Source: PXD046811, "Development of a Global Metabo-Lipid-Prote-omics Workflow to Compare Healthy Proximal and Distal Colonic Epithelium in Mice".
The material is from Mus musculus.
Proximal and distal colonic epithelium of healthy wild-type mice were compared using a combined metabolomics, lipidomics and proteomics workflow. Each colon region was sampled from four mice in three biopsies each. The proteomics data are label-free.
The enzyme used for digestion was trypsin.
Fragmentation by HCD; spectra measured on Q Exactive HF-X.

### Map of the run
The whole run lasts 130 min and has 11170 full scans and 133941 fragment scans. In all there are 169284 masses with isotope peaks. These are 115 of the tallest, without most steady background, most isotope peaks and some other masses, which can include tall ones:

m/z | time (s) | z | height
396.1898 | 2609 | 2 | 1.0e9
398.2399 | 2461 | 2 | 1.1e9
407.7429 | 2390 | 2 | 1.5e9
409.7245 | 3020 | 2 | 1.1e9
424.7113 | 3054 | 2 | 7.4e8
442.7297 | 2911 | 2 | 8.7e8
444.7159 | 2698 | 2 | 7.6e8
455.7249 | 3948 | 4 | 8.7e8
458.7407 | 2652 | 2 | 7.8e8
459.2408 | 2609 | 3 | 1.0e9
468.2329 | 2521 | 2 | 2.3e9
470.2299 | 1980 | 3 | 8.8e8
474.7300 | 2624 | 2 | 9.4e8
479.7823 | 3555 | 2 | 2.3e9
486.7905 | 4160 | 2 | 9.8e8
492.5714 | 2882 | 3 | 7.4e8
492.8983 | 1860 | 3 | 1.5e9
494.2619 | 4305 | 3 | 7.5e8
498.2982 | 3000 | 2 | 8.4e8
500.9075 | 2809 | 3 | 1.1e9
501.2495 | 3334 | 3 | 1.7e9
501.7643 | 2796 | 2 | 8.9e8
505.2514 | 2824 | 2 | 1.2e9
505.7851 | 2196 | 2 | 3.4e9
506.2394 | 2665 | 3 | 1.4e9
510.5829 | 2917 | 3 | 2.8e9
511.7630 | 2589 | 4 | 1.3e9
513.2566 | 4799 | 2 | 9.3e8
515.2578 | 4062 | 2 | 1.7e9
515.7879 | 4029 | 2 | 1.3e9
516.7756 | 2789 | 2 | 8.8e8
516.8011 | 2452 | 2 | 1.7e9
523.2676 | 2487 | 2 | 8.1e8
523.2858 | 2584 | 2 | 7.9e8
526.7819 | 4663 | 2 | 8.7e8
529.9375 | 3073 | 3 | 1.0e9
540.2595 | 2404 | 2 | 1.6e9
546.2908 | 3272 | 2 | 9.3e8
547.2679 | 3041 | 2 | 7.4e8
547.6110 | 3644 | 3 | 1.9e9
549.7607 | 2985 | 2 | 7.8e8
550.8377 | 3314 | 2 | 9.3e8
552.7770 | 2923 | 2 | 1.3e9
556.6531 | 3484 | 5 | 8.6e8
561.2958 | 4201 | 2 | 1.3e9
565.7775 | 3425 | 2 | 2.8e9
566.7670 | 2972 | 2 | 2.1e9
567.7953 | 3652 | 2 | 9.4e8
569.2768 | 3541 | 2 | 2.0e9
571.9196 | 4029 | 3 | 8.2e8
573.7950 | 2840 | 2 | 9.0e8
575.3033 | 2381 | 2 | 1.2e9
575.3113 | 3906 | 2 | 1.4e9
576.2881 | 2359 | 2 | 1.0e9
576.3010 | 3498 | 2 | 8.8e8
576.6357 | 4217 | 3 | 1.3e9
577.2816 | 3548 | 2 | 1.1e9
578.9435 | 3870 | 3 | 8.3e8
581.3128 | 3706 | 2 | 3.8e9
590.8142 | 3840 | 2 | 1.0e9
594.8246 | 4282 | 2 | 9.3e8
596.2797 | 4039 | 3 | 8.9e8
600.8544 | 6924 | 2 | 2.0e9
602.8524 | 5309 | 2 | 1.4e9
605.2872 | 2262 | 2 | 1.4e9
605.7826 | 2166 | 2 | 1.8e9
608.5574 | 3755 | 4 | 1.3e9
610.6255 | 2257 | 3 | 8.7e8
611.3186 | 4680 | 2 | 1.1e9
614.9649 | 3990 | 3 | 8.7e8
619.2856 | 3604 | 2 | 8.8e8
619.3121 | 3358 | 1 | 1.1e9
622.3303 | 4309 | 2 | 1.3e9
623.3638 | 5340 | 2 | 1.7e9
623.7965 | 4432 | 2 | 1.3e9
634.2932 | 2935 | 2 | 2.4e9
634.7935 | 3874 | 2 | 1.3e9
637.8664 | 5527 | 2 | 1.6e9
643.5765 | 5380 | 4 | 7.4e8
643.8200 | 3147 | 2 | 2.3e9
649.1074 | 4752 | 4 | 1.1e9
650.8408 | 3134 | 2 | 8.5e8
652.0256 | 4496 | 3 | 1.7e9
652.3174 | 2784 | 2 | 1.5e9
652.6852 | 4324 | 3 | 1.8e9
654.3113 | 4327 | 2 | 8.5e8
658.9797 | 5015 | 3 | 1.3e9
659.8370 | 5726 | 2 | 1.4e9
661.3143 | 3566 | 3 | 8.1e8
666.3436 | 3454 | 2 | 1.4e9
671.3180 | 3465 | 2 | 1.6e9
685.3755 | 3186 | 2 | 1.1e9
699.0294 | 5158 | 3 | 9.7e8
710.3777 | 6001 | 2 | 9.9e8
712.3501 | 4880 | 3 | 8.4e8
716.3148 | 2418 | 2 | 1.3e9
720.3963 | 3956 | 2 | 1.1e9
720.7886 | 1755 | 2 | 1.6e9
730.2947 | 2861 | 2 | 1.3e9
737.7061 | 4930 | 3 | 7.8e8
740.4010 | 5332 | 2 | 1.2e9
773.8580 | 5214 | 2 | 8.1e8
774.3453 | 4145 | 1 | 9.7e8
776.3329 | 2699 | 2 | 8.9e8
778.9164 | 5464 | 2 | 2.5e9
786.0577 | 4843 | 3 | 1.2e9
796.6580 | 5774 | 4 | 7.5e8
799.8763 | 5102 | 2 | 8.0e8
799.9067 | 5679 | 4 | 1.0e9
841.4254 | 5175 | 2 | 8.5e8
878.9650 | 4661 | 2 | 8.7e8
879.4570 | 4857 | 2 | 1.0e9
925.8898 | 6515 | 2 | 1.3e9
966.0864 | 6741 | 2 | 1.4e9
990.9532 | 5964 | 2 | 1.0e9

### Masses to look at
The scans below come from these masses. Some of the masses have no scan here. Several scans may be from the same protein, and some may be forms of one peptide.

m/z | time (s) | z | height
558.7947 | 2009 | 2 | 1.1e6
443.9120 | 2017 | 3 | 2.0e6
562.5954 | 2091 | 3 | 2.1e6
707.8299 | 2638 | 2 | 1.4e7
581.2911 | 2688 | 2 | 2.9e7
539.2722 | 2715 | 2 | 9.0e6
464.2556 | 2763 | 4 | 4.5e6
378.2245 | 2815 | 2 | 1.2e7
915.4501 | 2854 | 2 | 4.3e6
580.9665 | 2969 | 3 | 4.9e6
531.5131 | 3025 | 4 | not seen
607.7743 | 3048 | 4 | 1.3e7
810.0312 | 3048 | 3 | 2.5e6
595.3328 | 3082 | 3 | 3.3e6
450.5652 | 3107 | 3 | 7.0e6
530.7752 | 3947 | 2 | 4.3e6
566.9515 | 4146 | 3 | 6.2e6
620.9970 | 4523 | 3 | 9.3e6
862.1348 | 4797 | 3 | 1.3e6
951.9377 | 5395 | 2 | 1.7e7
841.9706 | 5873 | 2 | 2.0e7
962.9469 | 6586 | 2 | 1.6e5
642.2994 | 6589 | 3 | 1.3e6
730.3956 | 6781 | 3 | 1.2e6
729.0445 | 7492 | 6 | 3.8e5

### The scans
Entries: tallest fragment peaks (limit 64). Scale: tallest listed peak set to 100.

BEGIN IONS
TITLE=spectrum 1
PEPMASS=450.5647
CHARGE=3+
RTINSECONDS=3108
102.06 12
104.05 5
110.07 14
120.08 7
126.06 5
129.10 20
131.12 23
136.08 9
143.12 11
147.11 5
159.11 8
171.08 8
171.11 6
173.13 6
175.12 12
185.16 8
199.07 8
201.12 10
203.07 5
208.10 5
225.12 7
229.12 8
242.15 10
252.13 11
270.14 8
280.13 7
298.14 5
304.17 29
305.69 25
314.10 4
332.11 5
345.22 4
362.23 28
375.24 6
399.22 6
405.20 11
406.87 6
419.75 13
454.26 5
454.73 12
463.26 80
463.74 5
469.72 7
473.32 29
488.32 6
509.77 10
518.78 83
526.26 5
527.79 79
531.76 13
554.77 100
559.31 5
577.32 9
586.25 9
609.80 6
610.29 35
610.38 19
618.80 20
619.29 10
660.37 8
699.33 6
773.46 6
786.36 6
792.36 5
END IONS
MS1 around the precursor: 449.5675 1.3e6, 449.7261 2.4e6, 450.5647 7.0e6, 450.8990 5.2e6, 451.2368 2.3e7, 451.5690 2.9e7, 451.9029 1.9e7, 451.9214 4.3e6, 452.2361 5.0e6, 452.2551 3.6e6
Identified fragments: 175.12 is y1 | 304.17 is y4(2+) | 405.20 is y6(2+) | 469.72 is y7(2+) | 526.26 is y8(2+) | 554.77 is y9(2+) | 618.80 is y10(2+) | 242.15 is b2 | 792.36 is y6-17 | 609.80 is y10-18(2+) | 610.29 is y10-17(2+) | 225.12 is b2-17 | 314.10 is internal ESD-18 | 332.11 is internal ESD | 102.06 is imm E | 120.08 is imm F
Putative IDs:
1. LQGLESDERFR: 99%

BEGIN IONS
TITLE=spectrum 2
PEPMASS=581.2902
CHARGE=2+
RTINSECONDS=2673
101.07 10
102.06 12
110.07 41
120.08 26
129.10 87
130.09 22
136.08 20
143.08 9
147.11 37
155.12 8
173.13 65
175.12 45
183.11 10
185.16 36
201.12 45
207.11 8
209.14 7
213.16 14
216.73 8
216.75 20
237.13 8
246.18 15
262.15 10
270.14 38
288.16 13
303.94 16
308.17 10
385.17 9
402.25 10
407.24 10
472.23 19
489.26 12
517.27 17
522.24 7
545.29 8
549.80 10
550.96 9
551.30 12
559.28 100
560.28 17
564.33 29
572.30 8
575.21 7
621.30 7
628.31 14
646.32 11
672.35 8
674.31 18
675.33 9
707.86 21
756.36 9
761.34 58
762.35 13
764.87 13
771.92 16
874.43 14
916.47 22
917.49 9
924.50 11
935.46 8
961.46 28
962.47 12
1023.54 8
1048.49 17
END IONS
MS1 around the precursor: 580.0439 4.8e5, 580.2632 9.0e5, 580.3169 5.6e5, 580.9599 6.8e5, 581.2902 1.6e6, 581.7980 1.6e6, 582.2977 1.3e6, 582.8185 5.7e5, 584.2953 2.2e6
Identified fragments: 175.12 is y1 | 559.28 is y5 | 674.31 is y6 | 761.34 is y7 | 874.43 is y8 | 961.46 is y9 | 1048.49 is y10 | 201.12 is b2 | 288.16 is b3 | 472.23 is y9-18(2+) | 183.11 is b2-18 | 270.14 is b3-18 | 173.13 is a2 | 385.17 is internal PASE | 102.06 is imm E
Putative IDs:
1. LSSLSDPASER: 99%

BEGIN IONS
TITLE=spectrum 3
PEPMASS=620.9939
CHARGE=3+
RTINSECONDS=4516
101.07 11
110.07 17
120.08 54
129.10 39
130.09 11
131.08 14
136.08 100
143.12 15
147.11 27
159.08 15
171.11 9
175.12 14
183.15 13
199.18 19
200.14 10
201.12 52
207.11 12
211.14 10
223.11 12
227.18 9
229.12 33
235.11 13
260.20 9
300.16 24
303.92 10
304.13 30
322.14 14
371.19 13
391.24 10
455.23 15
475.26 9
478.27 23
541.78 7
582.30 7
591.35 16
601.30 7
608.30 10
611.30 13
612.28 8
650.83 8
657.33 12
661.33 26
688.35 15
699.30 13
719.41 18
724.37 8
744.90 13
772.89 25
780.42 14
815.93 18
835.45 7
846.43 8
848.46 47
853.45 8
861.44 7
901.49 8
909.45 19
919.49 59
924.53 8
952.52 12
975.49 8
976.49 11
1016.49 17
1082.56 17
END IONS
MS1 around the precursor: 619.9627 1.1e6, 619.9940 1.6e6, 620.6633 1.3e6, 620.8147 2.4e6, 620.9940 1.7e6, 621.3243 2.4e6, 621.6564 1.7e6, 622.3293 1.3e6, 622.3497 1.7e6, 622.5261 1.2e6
Identified fragments: 147.11 is y1 | 131.08 is y2(2+) | 612.28 is y5 | 909.45 is y8 | 455.23 is y8(2+) | 853.45 is b8 | 952.52 is b9 | 129.10 is y1-18 | 130.09 is y1-17 | 835.45 is b8-18 | 101.07 is a2 | 924.53 is a9 | 136.08 is imm Y
Putative IDs:
1. GAQERLPTVPLSGMYNK: 90%
Probable second peptide in the scan: DLAALGDKVNSLGETAQR [z=3] - 175.12 is y1 | 229.12 is b2 | 300.16 is b3 | 371.19 is b4 | 475.26 is y4 | 661.33 is y6 | 861.44 is y8 | 975.49 is y9

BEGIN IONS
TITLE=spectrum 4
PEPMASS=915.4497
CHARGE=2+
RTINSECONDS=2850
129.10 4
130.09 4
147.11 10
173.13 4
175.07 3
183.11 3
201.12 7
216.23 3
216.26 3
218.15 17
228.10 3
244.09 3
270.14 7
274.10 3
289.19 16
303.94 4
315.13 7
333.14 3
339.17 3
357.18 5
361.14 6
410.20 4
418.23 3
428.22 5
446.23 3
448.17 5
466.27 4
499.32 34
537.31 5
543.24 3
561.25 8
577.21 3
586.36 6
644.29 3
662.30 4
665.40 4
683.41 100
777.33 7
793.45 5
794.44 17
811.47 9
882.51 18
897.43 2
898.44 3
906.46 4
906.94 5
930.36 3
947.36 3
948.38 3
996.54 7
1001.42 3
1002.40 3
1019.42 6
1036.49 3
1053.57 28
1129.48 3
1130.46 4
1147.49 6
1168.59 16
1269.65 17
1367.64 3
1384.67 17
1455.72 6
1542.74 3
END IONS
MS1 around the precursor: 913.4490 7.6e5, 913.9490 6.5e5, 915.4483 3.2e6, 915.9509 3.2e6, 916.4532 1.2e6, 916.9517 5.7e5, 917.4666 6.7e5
Identified fragments: 147.11 is y1 | 218.15 is y2 | 289.19 is y3 | 499.32 is y5 | 586.36 is y6 | 683.41 is y7 | 811.47 is y8 | 882.51 is y9 | 996.54 is y10 | 1053.57 is y11 | 1168.59 is y12 | 1269.65 is y13 | 1384.67 is y14 | 1455.72 is y15 | 1542.74 is y16 | 201.12 is b2 | 446.23 is b5 | 561.25 is b6 | 662.30 is b7 | 777.33 is b8 | 1019.42 is b11 | 1147.49 is b12 | 129.10 is y1-18 | 130.09 is y1-17 | 665.40 is y7-18 | 793.45 is y8-18 | 794.44 is y8-17 | 1367.64 is y14-17 | 183.11 is b2-18 | 270.14 is b3-18 | 357.18 is b4-18 | 428.22 is b5-18 | 543.24 is b6-18 | 644.29 is b7-18 | 1001.42 is b11-18 | 1002.40 is b11-17 | 1129.48 is b12-18 | 1130.46 is b12-17 | 173.13 is a2 | 418.23 is a5 | 906.94 is parent-17(2+) | 175.07 is internal SS | 274.10 is internal SAD | 333.14 is internal SSSA | 361.14 is internal SSAD | 410.20 is internal QPSP | 466.27 is internal PSPLA | 537.31 is internal PSPLAA
Putative IDs:
1. LSSSADTN[Deamidated]GNAQPSPLAAK: 99%

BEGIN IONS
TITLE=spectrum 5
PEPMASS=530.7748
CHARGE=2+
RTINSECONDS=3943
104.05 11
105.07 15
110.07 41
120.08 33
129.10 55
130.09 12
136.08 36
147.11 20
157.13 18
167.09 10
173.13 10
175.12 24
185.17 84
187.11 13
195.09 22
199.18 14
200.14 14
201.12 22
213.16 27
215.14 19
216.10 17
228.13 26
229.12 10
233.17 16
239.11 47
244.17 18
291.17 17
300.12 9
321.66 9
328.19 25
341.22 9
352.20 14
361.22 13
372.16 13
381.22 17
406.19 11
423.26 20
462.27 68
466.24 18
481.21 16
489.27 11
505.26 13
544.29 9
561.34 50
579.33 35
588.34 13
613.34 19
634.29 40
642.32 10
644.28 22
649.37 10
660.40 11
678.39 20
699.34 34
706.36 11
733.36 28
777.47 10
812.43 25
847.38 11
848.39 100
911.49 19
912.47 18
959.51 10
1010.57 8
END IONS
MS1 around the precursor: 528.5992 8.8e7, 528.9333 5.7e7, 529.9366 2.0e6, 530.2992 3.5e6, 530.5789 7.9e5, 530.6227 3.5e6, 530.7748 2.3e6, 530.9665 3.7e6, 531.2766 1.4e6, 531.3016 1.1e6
Identified fragments: 175.12 is y1 | 634.29 is y5 | 733.36 is y6 | 848.39 is y7 | 213.16 is b2 | 328.19 is b3 | 185.17 is a2
Putative IDs:
1. VIDVGSEWR: 99%

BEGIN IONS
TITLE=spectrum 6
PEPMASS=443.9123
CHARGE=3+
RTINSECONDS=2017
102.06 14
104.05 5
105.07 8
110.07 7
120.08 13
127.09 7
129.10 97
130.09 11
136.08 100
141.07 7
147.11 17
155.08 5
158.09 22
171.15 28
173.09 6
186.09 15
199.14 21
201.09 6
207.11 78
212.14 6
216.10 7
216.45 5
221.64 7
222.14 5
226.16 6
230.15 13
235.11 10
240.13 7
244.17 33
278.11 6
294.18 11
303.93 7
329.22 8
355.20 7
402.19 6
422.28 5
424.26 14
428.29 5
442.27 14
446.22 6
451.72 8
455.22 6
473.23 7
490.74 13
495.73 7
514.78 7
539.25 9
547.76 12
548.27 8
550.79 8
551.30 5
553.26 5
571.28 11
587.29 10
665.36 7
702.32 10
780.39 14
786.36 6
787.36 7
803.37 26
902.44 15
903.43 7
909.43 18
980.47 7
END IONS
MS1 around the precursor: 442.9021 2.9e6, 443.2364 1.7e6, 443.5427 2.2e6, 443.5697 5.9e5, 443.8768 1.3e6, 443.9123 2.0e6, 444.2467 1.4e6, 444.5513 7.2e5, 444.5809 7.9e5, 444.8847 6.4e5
Identified fragments: 147.11 is y1 | 571.28 is y5 | 702.32 is y6 | 803.37 is y7 | 402.19 is y7(2+) | 902.44 is y8 | 451.72 is y8(2+) | 550.79 is y10(2+) | 230.15 is b2 | 329.22 is b3 | 428.29 is b4 | 129.10 is y1-18 | 130.09 is y1-17 | 212.14 is b2-18 | 102.06 is imm E | 104.05 is imm M | 110.07 is imm H
Putative IDs:
1. TKVVVTMEHSAK: 99%
Probable second peptide in the scan: AYNAEDNEKFK [z=3] - 235.11 is b2 | 294.18 is y2 | 422.28 is y3 | 665.36 is y5 | 780.39 is y6 | 909.43 is y7 | 980.47 is y8

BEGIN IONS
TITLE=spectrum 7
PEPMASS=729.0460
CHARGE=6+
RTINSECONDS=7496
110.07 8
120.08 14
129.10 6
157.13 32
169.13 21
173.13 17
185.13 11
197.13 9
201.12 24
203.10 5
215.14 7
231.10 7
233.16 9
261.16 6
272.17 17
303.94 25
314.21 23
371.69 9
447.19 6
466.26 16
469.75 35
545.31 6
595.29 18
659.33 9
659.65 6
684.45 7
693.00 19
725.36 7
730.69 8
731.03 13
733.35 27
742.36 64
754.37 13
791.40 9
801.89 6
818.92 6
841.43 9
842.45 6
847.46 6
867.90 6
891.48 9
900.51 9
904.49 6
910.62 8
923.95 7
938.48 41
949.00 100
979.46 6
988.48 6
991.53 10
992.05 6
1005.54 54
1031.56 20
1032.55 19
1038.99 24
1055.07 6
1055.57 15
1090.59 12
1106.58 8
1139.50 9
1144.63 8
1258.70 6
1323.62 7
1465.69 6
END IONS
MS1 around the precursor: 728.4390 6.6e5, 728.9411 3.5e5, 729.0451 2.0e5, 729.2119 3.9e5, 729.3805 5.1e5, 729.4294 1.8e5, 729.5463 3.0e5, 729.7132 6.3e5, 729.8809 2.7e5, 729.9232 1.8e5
Identified fragments: 272.17 is y2 | 466.26 is y4 | 595.29 is y5 | 742.36 is y6 | 371.69 is y6(2+) | 841.43 is y7 | 938.48 is y8 | 469.75 is y8(2+) | 1465.69 is y14 | 733.35 is y14(2+) | 801.89 is y15(2+) | 923.95 is y17(2+) | 988.48 is y18(2+) | 1038.99 is y19(2+) | 693.00 is y19(3+) | 730.69 is y20(3+) | 754.37 is y21(3+) | 261.16 is b2 | 1106.58 is b9 | 891.48 is b16(2+) | 949.00 is b17(2+) | 1005.54 is b18(2+) | 1055.07 is b19(2+) | 1090.59 is b20(2+) | 979.46 is y18-18(2+) | 233.16 is a2 | 157.13 is internal LA-28 | 169.13 is internal PV-28 | 185.13 is internal LA | 197.13 is internal PV | 203.10 is internal TE-28 | 215.14 is internal IT | 231.10 is internal TE | 110.07 is imm H | 120.08 is imm F | 731.03 is y20(3+)+i | 1055.57 is b19(2+)+i
Putative IDs:
1. FLQDKDFLVGPHISLADLVAITELMHPVGGGC[Carbamidomethyl]PVFEGHPR: 90%
Probable second peptide in the scan: TVLIMELINNVAK [z=2] - 201.12 is b2 | 314.21 is b3 | 545.31 is y5 | 900.51 is y8 | 1031.56 is y9

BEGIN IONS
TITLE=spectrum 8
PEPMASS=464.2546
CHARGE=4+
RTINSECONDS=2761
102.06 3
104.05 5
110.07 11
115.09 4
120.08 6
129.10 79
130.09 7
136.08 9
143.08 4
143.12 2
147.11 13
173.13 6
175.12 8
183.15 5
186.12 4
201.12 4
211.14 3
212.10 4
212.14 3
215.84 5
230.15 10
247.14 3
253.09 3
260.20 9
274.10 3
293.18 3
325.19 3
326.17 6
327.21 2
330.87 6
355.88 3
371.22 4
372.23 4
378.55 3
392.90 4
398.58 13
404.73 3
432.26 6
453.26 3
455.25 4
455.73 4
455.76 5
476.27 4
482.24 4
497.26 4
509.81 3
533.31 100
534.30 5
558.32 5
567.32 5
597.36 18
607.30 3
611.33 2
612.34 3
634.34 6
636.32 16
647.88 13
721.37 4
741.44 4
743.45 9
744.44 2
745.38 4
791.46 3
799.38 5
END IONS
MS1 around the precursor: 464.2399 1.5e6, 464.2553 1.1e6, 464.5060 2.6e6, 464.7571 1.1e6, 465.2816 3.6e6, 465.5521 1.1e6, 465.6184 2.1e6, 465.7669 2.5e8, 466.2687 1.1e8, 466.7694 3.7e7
Identified fragments: 147.11 is y1 | 260.20 is y2 | 476.27 is y4 | 634.34 is y6 | 721.37 is y7 | 230.15 is b2 | 482.24 is b4 | 404.73 is b7(2+) | 453.26 is b8(2+) | 509.81 is b9(2+) | 567.32 is b10(2+) | 378.55 is b10(3+) | 129.10 is y1-18 | 130.09 is y1-17 | 371.22 is y3-18 | 212.14 is b2-18 | 558.32 is b10-18(2+) | 102.06 is imm E | 110.07 is imm H
Putative IDs:
1. TKHDVKVPLDSTGSELK: 99%

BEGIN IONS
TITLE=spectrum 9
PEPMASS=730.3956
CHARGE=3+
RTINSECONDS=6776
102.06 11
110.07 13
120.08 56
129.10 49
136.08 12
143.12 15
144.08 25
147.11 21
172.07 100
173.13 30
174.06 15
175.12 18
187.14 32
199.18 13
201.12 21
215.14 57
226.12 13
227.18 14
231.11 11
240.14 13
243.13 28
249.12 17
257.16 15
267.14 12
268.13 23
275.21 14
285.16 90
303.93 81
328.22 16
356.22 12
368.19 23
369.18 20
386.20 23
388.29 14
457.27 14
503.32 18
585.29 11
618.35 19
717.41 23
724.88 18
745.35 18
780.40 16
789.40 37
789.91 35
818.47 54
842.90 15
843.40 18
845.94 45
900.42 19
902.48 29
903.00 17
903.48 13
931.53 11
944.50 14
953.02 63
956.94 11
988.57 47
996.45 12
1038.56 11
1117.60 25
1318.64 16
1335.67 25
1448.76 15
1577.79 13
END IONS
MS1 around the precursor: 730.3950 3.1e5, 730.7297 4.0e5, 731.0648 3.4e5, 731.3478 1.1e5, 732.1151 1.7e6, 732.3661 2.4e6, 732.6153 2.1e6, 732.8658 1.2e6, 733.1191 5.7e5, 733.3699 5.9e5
Identified fragments: 147.11 is y1 | 275.21 is y2 | 388.29 is y3 | 503.32 is y4 | 618.35 is y5 | 717.41 is y6 | 818.47 is y7 | 988.57 is y9 | 1117.60 is y10 | 1335.67 is y11 | 1448.76 is y12 | 724.88 is y12(2+) | 1577.79 is y13 | 789.40 is y13(2+) | 845.94 is y14(2+) | 902.48 is y15(2+) | 953.02 is y16(2+) | 172.07 is b2 | 285.16 is b3 | 386.20 is b4 | 129.10 is y1-18 | 457.27 is y8-18(2+) | 1318.64 is y11-17 | 780.40 is y13-18(2+) | 944.50 is y16-17(2+) | 267.14 is b3-18 | 268.13 is b3-17 | 368.19 is b4-18 | 369.18 is b4-17 | 144.08 is a2 | 257.16 is a3 | 173.13 is internal TV-28 | 187.14 is internal LT-28 | 199.18 is internal LI-28 | 201.12 is internal TV | 215.14 is internal LT | 227.18 is internal LI | 243.13 is internal IE | 328.22 is internal LTL | 356.22 is internal LIE | 102.06 is imm E
Putative IDs:
1. NGLTLIELW[Dioxidation]EGLTVDDIKK: 90%

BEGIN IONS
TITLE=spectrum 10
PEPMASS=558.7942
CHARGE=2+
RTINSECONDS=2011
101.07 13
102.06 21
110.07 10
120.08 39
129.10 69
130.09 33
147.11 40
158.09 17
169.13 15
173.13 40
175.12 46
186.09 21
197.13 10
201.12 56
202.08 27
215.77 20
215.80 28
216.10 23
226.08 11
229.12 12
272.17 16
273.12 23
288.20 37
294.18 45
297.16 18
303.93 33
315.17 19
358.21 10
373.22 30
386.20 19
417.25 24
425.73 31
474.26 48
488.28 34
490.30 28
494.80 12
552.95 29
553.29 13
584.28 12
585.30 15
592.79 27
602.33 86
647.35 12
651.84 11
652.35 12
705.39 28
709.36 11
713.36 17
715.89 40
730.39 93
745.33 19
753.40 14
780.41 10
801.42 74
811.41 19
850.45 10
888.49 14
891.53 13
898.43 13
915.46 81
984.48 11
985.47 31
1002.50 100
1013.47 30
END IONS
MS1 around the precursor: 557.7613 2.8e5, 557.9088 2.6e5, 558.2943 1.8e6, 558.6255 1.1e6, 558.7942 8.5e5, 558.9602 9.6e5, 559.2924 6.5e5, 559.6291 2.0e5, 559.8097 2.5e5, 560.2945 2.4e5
Identified fragments: no assignments
Putative IDs: no peptide assigned

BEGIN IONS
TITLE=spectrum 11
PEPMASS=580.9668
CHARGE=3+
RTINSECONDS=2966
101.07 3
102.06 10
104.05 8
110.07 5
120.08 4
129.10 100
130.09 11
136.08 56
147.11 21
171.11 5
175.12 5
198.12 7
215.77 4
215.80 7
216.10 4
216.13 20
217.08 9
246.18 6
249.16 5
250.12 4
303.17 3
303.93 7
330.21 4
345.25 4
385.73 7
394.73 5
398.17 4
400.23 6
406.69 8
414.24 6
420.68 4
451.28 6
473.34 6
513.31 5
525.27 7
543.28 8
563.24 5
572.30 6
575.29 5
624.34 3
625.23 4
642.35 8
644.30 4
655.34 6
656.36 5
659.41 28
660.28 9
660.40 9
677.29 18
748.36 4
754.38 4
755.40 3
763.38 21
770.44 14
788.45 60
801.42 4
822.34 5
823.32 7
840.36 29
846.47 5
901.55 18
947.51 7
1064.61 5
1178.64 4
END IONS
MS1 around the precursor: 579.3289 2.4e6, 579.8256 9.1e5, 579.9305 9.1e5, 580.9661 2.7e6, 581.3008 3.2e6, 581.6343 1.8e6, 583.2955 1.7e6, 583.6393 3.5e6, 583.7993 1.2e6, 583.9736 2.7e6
Identified fragments: 147.11 is y1 | 246.18 is y2 | 345.25 is y3 | 473.34 is y4 | 659.41 is y6 | 330.21 is y6(2+) | 788.45 is y7 | 394.73 is y7(2+) | 901.55 is y8 | 451.28 is y8(2+) | 1064.61 is y9 | 1178.64 is y10 | 655.34 is y11(2+) | 763.38 is y13(2+) | 216.13 is b2 | 303.17 is b3 | 677.29 is b6 | 840.36 is b7 | 420.68 is b7(2+) | 748.36 is b13(2+) | 129.10 is y1-18 | 130.09 is y1-17 | 770.44 is y7-18 | 385.73 is y7-18(2+) | 754.38 is y13-18(2+) | 198.12 is b2-18 | 822.34 is b7-18 | 823.32 is b7-17 | 575.29 is parent-17(3+) | 217.08 is internal SE | 414.24 is internal GEKV | 102.06 is imm E | 104.05 is imm M | 136.08 is imm Y
Putative IDs:
1. SKSEMNYIEGEKVVK: 99%

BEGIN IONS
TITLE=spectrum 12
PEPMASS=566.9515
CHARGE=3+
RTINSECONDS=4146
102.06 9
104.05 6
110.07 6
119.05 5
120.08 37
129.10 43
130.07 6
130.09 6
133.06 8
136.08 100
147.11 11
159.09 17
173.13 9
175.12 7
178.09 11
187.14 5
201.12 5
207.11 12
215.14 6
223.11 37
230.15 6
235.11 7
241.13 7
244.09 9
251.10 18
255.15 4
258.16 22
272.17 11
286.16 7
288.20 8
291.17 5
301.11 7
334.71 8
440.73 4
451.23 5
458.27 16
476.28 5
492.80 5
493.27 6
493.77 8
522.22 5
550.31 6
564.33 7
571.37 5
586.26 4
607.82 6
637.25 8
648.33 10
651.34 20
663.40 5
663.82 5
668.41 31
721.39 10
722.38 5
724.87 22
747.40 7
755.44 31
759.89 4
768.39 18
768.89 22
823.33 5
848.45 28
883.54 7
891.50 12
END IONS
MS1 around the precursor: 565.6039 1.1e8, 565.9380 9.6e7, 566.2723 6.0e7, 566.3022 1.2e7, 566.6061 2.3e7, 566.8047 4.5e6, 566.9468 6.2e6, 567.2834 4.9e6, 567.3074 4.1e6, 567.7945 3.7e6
Identified fragments: 175.12 is y1 | 272.17 is y2 | 458.27 is y4 | 668.41 is y6 | 334.71 is y6(2+) | 755.44 is y7 | 883.54 is y8 | 492.80 is y9(2+) | 550.31 is y10(2+) | 607.82 is y11(2+) | 651.34 is y12(2+) | 724.87 is y13(2+) | 768.39 is y14(2+) | 251.10 is b2 | 255.15 is y2-17 | 223.11 is a2 | 173.13 is internal LS-28 | 201.12 is internal LS | 207.11 is internal SF-28 | 230.15 is internal TK | 235.11 is internal SF | 120.08 is imm F | 136.08 is imm Y | 768.89 is y14(2+)+i
Putative IDs:
1. YSFSDDTKSPLSVPR: 99%
Probable second peptide in the scan: DQGLSIMVSGK [z=2] - 147.11 is y1 | 244.09 is b2 | 291.17 is y3 | 301.11 is b3 | 721.39 is y7 | 891.50 is y9

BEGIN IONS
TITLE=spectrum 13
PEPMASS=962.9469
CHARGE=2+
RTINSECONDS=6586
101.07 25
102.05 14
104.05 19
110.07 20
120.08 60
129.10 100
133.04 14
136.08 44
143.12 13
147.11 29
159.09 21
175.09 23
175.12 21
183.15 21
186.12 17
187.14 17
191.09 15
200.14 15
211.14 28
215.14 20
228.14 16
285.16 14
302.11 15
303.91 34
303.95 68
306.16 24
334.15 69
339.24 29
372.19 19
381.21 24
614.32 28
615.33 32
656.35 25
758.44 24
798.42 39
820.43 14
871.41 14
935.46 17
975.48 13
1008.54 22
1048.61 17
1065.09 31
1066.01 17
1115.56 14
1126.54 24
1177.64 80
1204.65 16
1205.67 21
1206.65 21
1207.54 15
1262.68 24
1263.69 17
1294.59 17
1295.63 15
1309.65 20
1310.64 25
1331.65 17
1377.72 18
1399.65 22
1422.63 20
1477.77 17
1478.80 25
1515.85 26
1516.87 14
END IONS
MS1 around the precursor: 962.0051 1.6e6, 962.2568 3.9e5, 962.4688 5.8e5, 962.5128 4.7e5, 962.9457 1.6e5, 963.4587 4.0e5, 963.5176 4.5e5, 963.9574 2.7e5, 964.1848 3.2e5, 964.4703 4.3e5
Identified fragments: 147.11 is y1 | 798.42 is y6 | 1294.59 is y10 | 186.12 is b2 | 372.19 is b4 | 129.10 is y1-18 | 101.07 is imm Q | 104.05 is imm M | 120.08 is imm F | 136.08 is imm Y
Putative IDs:
1. GKDAMQSFMMPFYLMK: 90%

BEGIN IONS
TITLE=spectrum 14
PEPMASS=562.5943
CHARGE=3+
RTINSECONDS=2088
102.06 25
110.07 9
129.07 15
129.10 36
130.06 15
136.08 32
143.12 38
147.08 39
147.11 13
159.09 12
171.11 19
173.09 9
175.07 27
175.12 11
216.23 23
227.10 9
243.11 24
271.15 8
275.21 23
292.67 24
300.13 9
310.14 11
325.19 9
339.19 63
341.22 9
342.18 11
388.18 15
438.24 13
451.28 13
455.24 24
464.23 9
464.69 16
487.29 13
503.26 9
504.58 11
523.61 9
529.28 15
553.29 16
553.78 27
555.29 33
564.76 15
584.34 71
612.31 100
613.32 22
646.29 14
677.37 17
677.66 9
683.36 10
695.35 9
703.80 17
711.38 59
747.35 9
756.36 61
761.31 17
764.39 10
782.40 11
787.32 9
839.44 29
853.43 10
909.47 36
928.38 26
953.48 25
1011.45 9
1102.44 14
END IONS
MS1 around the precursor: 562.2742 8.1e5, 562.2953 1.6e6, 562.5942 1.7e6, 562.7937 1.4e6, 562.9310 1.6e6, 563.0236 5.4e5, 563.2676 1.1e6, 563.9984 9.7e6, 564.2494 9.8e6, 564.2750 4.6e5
Identified fragments: 147.11 is y1 | 275.21 is y2 | 487.29 is y4 | 584.34 is y5 | 292.67 is y5(2+) | 756.36 is y12(2+) | 504.58 is y12(3+) | 175.07 is b2 | 787.32 is b7 | 1102.44 is b9 | 129.10 is y1-18 | 747.35 is y12-18(2+) | 147.08 is a2 | 310.14 is internal PPD | 438.24 is internal PPDK | 102.06 is imm E | 159.09 is imm W
Putative IDs:
1. SSPERN[Deamidated]DWEPPDKK: 90%

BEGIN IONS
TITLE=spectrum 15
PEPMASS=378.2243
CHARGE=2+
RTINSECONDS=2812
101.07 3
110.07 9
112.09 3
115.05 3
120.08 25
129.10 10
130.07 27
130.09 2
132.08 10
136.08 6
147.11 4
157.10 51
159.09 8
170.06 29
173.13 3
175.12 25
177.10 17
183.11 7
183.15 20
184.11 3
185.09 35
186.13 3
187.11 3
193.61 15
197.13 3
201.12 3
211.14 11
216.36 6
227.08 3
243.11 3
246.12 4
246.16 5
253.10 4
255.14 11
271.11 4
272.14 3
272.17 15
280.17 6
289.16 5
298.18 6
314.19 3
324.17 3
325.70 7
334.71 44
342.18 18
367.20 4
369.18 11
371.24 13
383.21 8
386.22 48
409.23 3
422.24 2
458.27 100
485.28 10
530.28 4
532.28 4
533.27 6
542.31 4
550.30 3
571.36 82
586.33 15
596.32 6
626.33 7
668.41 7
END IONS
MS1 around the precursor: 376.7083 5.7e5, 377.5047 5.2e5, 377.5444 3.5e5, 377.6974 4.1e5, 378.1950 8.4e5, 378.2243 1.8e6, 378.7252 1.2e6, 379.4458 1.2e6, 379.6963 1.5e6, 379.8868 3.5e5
Compared with scan 12, the neutral mass is about 943.40 Da lighter. The peaks in common include that scan's y1, y2, y4, y6 and y6(2+).
Identified fragments: 175.12 is y1 | 272.17 is y2 | 371.24 is y3 | 458.27 is y4 | 571.36 is y5 | 668.41 is y6 | 334.71 is y6(2+) | 185.09 is b2 | 298.18 is b3 | 255.14 is y2-17 | 325.70 is y6-18(2+) | 280.17 is b3-18 | 367.20 is b4-18 | 157.10 is a2 | 173.13 is internal LS-28 | 183.11 is internal LS-18 | 183.15 is internal PL-28 | 187.11 is internal SV | 197.13 is internal VP | 201.12 is internal LS | 211.14 is internal PL | 112.09 is imm R-17
Putative IDs:
1. SPLSVPR: 98%

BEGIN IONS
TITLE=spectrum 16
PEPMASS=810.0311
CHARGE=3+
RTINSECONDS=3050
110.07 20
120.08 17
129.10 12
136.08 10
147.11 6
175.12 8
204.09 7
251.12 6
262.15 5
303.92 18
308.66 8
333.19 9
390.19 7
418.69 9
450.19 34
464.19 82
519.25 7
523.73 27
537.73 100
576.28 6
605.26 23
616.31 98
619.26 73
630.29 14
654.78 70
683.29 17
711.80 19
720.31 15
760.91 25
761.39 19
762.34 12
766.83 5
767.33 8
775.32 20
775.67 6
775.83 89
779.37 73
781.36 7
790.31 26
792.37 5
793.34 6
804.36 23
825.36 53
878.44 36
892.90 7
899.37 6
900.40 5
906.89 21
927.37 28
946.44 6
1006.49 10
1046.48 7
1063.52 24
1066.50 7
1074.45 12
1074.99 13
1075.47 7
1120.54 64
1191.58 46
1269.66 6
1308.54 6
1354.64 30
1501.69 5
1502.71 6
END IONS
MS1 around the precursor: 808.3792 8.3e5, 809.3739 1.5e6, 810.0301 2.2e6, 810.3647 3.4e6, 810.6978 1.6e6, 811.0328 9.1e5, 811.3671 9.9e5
Identified fragments: 175.12 is y1 | 262.15 is y2 | 333.19 is y3 | 519.25 is y5 | 616.31 is y6 | 308.66 is y6(2+) | 779.37 is y7 | 390.19 is y7(2+) | 878.44 is y8 | 1006.49 is y9 | 1063.52 is y10 | 1120.54 is y11 | 1191.58 is y12 | 1354.64 is y13 | 630.29 is b5 | 790.31 is b6 | 927.37 is b7 | 464.19 is b7(2+) | 1074.45 is b8 | 537.73 is b8(2+) | 619.26 is b9(2+) | 1308.54 is b10 | 654.78 is b10(2+) | 683.29 is b11(2+) | 711.80 is b12(2+) | 775.83 is b13(2+) | 825.36 is b14(2+) | 906.89 is b15(2+) | 762.34 is y7-17 | 1046.48 is y10-17 | 766.83 is b13-18(2+) | 1075.47 is b19-17(2+) | 804.36 is parent-17(3+) | 110.07 is imm H | 120.08 is imm F | 136.08 is imm Y | 767.33 is b13-18(2+)+i
Putative IDs:
1. TRENEC[Carbamidomethyl]HFYAGGQVYPGEASR: 99%

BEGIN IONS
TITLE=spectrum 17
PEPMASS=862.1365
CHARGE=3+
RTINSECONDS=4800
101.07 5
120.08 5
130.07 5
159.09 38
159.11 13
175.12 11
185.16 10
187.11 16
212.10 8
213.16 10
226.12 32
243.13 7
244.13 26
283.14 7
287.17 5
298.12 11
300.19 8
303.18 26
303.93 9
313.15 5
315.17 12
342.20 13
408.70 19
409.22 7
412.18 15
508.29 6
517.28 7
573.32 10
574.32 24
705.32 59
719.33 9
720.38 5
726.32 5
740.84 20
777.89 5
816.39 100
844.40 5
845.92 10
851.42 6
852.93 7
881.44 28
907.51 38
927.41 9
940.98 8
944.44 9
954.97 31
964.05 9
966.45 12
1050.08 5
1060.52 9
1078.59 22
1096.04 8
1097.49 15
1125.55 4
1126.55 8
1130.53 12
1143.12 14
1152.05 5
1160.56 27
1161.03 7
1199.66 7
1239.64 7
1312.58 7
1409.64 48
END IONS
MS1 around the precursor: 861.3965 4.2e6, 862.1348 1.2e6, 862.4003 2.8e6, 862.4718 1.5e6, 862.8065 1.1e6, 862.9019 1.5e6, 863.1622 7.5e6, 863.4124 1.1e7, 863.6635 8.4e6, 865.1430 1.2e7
Identified fragments: 907.51 is y18(2+) | 964.05 is y19(2+) | 1050.08 is y21(2+) | 1078.59 is y22(2+) | 1143.12 is y23(2+) | 1199.66 is y24(2+) | 187.11 is b2 | 300.19 is b3 | 159.09 is y3-18(2+) | 159.11 is a2 | 101.07 is imm Q
Putative IDs:
1. SVLEGGDIPLQGLSGLKRPSSSASTK: 60%
2. none of these: 40%
Probable second peptide in the scan: GSVAPSQMDEVDVFSR [z=2] - 175.12 is y1 | 244.13 is b3 | 315.17 is b4 | 409.22 is y3 | 508.29 is y4 | 851.42 is y7 | 966.45 is y8 | 1097.49 is y9 | 1312.58 is y11 | 1409.64 is y12

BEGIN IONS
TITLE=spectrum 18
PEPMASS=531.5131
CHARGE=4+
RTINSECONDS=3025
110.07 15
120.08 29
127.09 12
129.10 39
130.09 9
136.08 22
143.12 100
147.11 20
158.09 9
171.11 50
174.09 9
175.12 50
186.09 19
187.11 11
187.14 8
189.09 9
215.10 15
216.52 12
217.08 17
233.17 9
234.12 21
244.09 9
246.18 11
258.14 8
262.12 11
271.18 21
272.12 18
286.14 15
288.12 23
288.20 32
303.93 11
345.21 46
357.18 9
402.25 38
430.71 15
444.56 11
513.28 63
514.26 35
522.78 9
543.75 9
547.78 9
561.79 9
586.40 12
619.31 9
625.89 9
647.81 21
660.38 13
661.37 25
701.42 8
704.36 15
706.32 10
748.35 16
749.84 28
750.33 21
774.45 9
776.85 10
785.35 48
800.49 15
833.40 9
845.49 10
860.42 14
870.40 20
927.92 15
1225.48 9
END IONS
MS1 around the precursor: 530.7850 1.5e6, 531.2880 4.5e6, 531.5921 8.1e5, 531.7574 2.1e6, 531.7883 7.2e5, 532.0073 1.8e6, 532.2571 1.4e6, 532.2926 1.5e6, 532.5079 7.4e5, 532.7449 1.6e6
Identified fragments: 147.11 is y1 | 345.21 is y3 | 749.84 is y14(2+) | 785.35 is y15(2+) | 870.40 is y17(2+) | 171.11 is b2 | 129.10 is y1-18 | 130.09 is y1-17 | 776.85 is y15-17(2+) | 143.12 is a2 | 110.07 is imm H
Putative IDs:
1. AVVNGLASGNHGPDKDMDPTK: 90%

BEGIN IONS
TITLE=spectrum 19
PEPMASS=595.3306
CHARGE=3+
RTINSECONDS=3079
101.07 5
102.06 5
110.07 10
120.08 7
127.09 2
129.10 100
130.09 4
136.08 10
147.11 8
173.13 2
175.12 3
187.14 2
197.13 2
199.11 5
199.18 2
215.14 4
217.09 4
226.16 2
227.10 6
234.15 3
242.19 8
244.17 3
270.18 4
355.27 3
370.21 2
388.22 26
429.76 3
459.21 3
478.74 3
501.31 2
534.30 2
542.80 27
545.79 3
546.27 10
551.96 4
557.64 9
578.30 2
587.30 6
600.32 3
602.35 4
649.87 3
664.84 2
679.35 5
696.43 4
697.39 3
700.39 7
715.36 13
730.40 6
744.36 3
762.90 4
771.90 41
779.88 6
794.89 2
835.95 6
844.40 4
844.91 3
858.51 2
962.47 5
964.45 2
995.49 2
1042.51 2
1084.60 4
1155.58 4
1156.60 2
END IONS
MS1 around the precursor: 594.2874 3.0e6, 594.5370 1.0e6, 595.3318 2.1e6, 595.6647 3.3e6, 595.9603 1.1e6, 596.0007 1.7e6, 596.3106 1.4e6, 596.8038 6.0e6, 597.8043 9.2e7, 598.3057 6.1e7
Identified fragments: 147.11 is y1 | 234.15 is y2 | 388.22 is y4 | 501.31 is y5 | 602.35 is y6 | 730.40 is y7 | 858.51 is y8 | 429.76 is y8(2+) | 1084.60 is y10 | 542.80 is y10(2+) | 600.32 is y11(2+) | 664.84 is y12(2+) | 715.36 is y13(2+) | 771.90 is y14(2+) | 835.95 is y15(2+) | 557.64 is y15(3+) | 242.19 is b2 | 355.27 is b3 | 700.39 is b6 | 129.10 is y1-18 | 130.09 is y1-17 | 370.21 is y4-18 | 762.90 is y14-18(2+) | 187.14 is internal LT-28 | 197.13 is internal LT-18 | 199.11 is internal PE-28 | 215.14 is internal LT | 227.10 is internal PE | 697.39 is internal PEKQTL | 101.07 is imm Q | 102.06 is imm E
Putative IDs:
1. IKLTEDPEKQTLPGSK: 99%

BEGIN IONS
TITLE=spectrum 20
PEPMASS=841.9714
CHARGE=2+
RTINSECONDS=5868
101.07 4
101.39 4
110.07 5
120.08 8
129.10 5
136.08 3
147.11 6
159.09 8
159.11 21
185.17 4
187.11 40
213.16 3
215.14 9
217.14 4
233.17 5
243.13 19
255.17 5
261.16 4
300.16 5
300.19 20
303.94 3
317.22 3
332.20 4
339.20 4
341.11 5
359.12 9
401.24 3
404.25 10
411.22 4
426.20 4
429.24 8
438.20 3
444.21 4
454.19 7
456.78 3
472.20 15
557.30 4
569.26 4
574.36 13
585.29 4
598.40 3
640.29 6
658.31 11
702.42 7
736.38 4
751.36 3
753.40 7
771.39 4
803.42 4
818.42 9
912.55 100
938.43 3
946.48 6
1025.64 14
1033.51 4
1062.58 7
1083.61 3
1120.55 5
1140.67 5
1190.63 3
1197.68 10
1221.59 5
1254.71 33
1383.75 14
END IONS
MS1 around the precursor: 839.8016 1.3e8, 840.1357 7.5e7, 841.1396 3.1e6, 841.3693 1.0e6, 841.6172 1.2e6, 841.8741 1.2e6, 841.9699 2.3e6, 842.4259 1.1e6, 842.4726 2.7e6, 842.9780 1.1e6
Identified fragments: 147.11 is y1 | 317.22 is y3 | 404.25 is y4 | 574.36 is y6 | 702.42 is y7 | 912.55 is y9 | 456.78 is y9(2+) | 1025.64 is y10 | 1140.67 is y11 | 1197.68 is y12 | 1254.71 is y13 | 1383.75 is y14 | 187.11 is b2 | 300.19 is b3 | 429.24 is b4 | 658.31 is b7 | 771.39 is b8 | 129.10 is y1-18 | 411.22 is b4-18 | 640.29 is b7-18 | 159.11 is a2 | 401.24 is a4 | 185.17 is internal VL-28 | 213.16 is internal VL | 215.14 is internal LE-28 | 243.13 is internal LE | 300.16 is internal LEG | 339.20 is internal PLQ | 359.12 is internal EGGD | 101.07 is imm Q
Putative IDs:
1. SVLEGGDIPLQGLSGLK: 99%

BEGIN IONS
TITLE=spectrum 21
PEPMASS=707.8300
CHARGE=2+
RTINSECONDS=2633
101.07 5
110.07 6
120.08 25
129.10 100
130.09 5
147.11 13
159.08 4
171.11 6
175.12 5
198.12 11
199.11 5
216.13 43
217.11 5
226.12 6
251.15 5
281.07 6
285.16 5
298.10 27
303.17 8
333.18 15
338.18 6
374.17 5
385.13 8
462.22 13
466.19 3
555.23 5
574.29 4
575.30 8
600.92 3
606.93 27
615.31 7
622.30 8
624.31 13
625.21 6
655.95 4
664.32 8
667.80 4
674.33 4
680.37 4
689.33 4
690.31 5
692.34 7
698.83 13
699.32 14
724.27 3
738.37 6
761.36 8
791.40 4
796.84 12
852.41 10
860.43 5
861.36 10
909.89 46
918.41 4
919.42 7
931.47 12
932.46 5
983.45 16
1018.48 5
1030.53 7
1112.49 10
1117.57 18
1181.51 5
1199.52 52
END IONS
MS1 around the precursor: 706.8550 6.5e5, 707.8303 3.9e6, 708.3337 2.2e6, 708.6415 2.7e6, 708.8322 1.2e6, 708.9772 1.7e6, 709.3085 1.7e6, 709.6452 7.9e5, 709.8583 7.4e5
Compared with scan 11, the neutral mass is about 326.23 Da lighter. Shared peaks include that scan's b2, b3 and y1. Shifted by that mass: scan 11's y6 to 333.18 (y3 here), y7 to 462.22 (y4 here), y8 to 575.30 (y5 here), y9 to 738.37 (y6 here), y10 to 852.41 (y7 here).
Identified fragments: 147.11 is y1 | 333.18 is y3 | 462.22 is y4 | 575.30 is y5 | 738.37 is y6 | 852.41 is y7 | 983.45 is y8 | 1112.49 is y9 | 1199.52 is y10 | 664.32 is y11(2+) | 216.13 is b2 | 303.17 is b3 | 129.10 is y1-18 | 130.09 is y1-17 | 1181.51 is y10-18 | 198.12 is b2-18 | 199.11 is b2-17 | 285.16 is b3-18 | 698.83 is parent-18(2+) | 699.32 is parent-17(2+)
Putative IDs:
1. SKSEMNYIEGEK: 99%

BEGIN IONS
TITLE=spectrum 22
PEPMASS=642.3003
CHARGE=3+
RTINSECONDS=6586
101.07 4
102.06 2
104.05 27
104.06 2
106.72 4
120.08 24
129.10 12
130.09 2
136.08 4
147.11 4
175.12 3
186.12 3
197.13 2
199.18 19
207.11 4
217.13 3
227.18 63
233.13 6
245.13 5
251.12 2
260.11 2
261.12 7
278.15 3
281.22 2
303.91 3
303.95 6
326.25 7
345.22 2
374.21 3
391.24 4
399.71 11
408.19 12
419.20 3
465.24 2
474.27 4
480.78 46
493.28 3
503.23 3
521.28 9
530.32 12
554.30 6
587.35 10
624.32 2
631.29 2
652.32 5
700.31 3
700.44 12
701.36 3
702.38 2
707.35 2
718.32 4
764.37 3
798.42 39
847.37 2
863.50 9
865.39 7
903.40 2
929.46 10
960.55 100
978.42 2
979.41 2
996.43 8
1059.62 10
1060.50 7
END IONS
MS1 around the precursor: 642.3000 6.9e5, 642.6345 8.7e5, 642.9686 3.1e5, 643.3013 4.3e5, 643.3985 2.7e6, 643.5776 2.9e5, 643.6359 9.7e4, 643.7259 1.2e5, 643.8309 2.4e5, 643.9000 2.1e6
Same neutral mass as scan 13, at another charge and at about the same time. Recurring here: that scan's b2, y1 and y6.
Identified fragments: 147.11 is y1 | 278.15 is y2 | 391.24 is y3 | 554.30 is y4 | 701.36 is y5 | 798.42 is y6 | 399.71 is y6(2+) | 929.46 is y7 | 465.24 is y7(2+) | 1060.50 is y8 | 186.12 is b2 | 503.23 is b5 | 631.29 is b6 | 718.32 is b7 | 865.39 is b8 | 996.43 is b9 | 129.10 is y1-18 | 130.09 is y1-17 | 261.12 is y2-17 | 374.21 is y3-17 | 700.31 is b7-18 | 847.37 is b8-18 | 978.42 is b9-18 | 979.41 is b9-17 | 408.19 is internal PFY | 521.28 is internal PFYL | 652.32 is internal PFYLM | 101.07 is imm Q | 104.05 is imm M | 120.08 is imm F | 136.08 is imm Y
Putative IDs:
1. GKDAMQSFMMPFYLMK: 99%

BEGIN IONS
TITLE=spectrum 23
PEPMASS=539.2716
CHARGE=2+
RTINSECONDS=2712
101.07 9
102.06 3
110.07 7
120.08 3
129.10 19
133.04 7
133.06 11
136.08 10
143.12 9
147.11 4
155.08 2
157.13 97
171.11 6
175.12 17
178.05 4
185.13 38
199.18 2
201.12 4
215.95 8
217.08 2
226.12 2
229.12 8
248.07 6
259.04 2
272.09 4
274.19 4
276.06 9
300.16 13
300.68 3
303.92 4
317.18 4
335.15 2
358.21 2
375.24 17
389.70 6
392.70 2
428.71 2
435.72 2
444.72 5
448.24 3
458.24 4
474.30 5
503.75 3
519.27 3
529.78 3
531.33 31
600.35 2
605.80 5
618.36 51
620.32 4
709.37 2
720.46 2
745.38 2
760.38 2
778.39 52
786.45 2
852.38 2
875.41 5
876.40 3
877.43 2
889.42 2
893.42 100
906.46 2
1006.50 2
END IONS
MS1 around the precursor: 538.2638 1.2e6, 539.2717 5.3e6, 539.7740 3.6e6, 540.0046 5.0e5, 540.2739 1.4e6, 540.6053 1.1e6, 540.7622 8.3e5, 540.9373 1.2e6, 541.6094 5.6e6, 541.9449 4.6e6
Identified fragments: 175.12 is y1 | 274.19 is y2 | 375.24 is y3 | 474.30 is y4 | 531.33 is y5 | 618.36 is y6 | 778.39 is y7 | 389.70 is y7(2+) | 893.42 is y8 | 1006.50 is y9 | 503.75 is y9(2+) | 185.13 is b2 | 300.16 is b3 | 358.21 is y3-17 | 600.35 is y6-18 | 300.68 is y6-18(2+) | 760.38 is y7-18 | 875.41 is y8-18 | 157.13 is a2 | 201.12 is internal VT | 229.12 is internal LD | 248.07 is internal C[Carbamidomethyl]S | 276.06 is internal DC[Carbamidomethyl] | 133.04 is imm C(cam)
Putative IDs:
1. ALDC[Carbamidomethyl]SGVTVR: 99%

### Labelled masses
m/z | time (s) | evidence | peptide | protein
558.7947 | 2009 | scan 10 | not assigned | -
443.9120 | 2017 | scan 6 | TKVVVTMEHSAK | Oxct1
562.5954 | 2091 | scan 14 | SSPERN[Deamidated]DWEPPDKK | a variant or close relative of Sorbs1
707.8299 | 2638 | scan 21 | SKSEMNYIEGEK | Sorbs1
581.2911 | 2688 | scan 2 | LSSLSDPASER | a variant or close relative of Sorbs1
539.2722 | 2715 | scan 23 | ALDC[Carbamidomethyl]SGVTVR | Naprt
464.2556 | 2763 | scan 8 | TKHDVKVPLDSTGSELK | Ubfd1
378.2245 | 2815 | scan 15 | SPLSVPR | Sorbs1 (or a close relative)
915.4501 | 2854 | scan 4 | LSSSADTN[Deamidated]GNAQPSPLAAK | Sorbs1
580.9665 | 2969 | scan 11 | SKSEMNYIEGEKVVK | Sorbs1
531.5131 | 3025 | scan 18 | AVVNGLASGNHGPDKDMDPTK | Sorbs1
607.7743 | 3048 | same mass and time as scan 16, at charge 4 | TRENEC[Carbamidomethyl]HFYAGGQVYPGEASR | Prdx4
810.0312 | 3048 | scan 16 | TRENEC[Carbamidomethyl]HFYAGGQVYPGEASR | Prdx4
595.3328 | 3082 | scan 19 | IKLTEDPEKQTLPGSK | Naprt
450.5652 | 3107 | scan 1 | LQGLESDERFR | Prdx4
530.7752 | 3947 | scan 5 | VIDVGSEWR | Gtf2b
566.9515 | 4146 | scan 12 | YSFSDDTKSPLSVPR | Sorbs1
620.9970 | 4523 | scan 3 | GAQERLPTVPLSGMYNK | Ubfd1
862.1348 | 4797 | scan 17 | SVLEGGDIPLQGLSGLKRPSSSASTK (uncertain) | Sorbs1, if the peptide is right
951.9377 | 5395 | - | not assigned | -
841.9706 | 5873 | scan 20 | SVLEGGDIPLQGLSGLK | Sorbs1
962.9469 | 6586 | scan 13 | GKDAMQSFMMPFYLMK | Wbp2
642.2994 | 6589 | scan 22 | GKDAMQSFMMPFYLMK | Wbp2
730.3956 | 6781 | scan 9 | NGLTLIELW[Dioxidation]EGLTVDDIKK | Oxct1
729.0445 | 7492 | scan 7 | FLQDKDFLVGPHISLADLVAITELMHPVGGGC[Carbamidomethyl]PVFEGHPR | Gstt1

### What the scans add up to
- Scans 1 and 16: 2 peptides of Peroxiredoxin-4 (Prdx4, O08807). These scans cover residues 38-69 of its 274 residues.
- Scans 2, 4, 11, 12, 14, 15, 18, 20 and 21: 9 peptides of Sorbin and SH3 domain-containing protein 1 (Sorbs1, Q62417) or of its close relatives. Scan 17 may belong here too.
- Scans 3 and 8: 2 peptides of Ubiquitin domain-containing protein UBFD1 (Ubfd1, Q78JW9). These scans cover residues 154-170 and 267-283 of its 368 residues.
- Scans 6 and 9: 2 peptides of Succinyl-CoA:3-ketoacid coenzyme A transferase 1, mitochondrial (Oxct1, Q9D0K2). These scans cover residues 435-446 and 482-500 of its 520 residues.
- Scans 19 and 23: 2 peptides of Nicotinate phosphoribosyltransferase (Naprt, Q8CC86). These scans cover residues 98-107 and 406-421 of its 538 residues.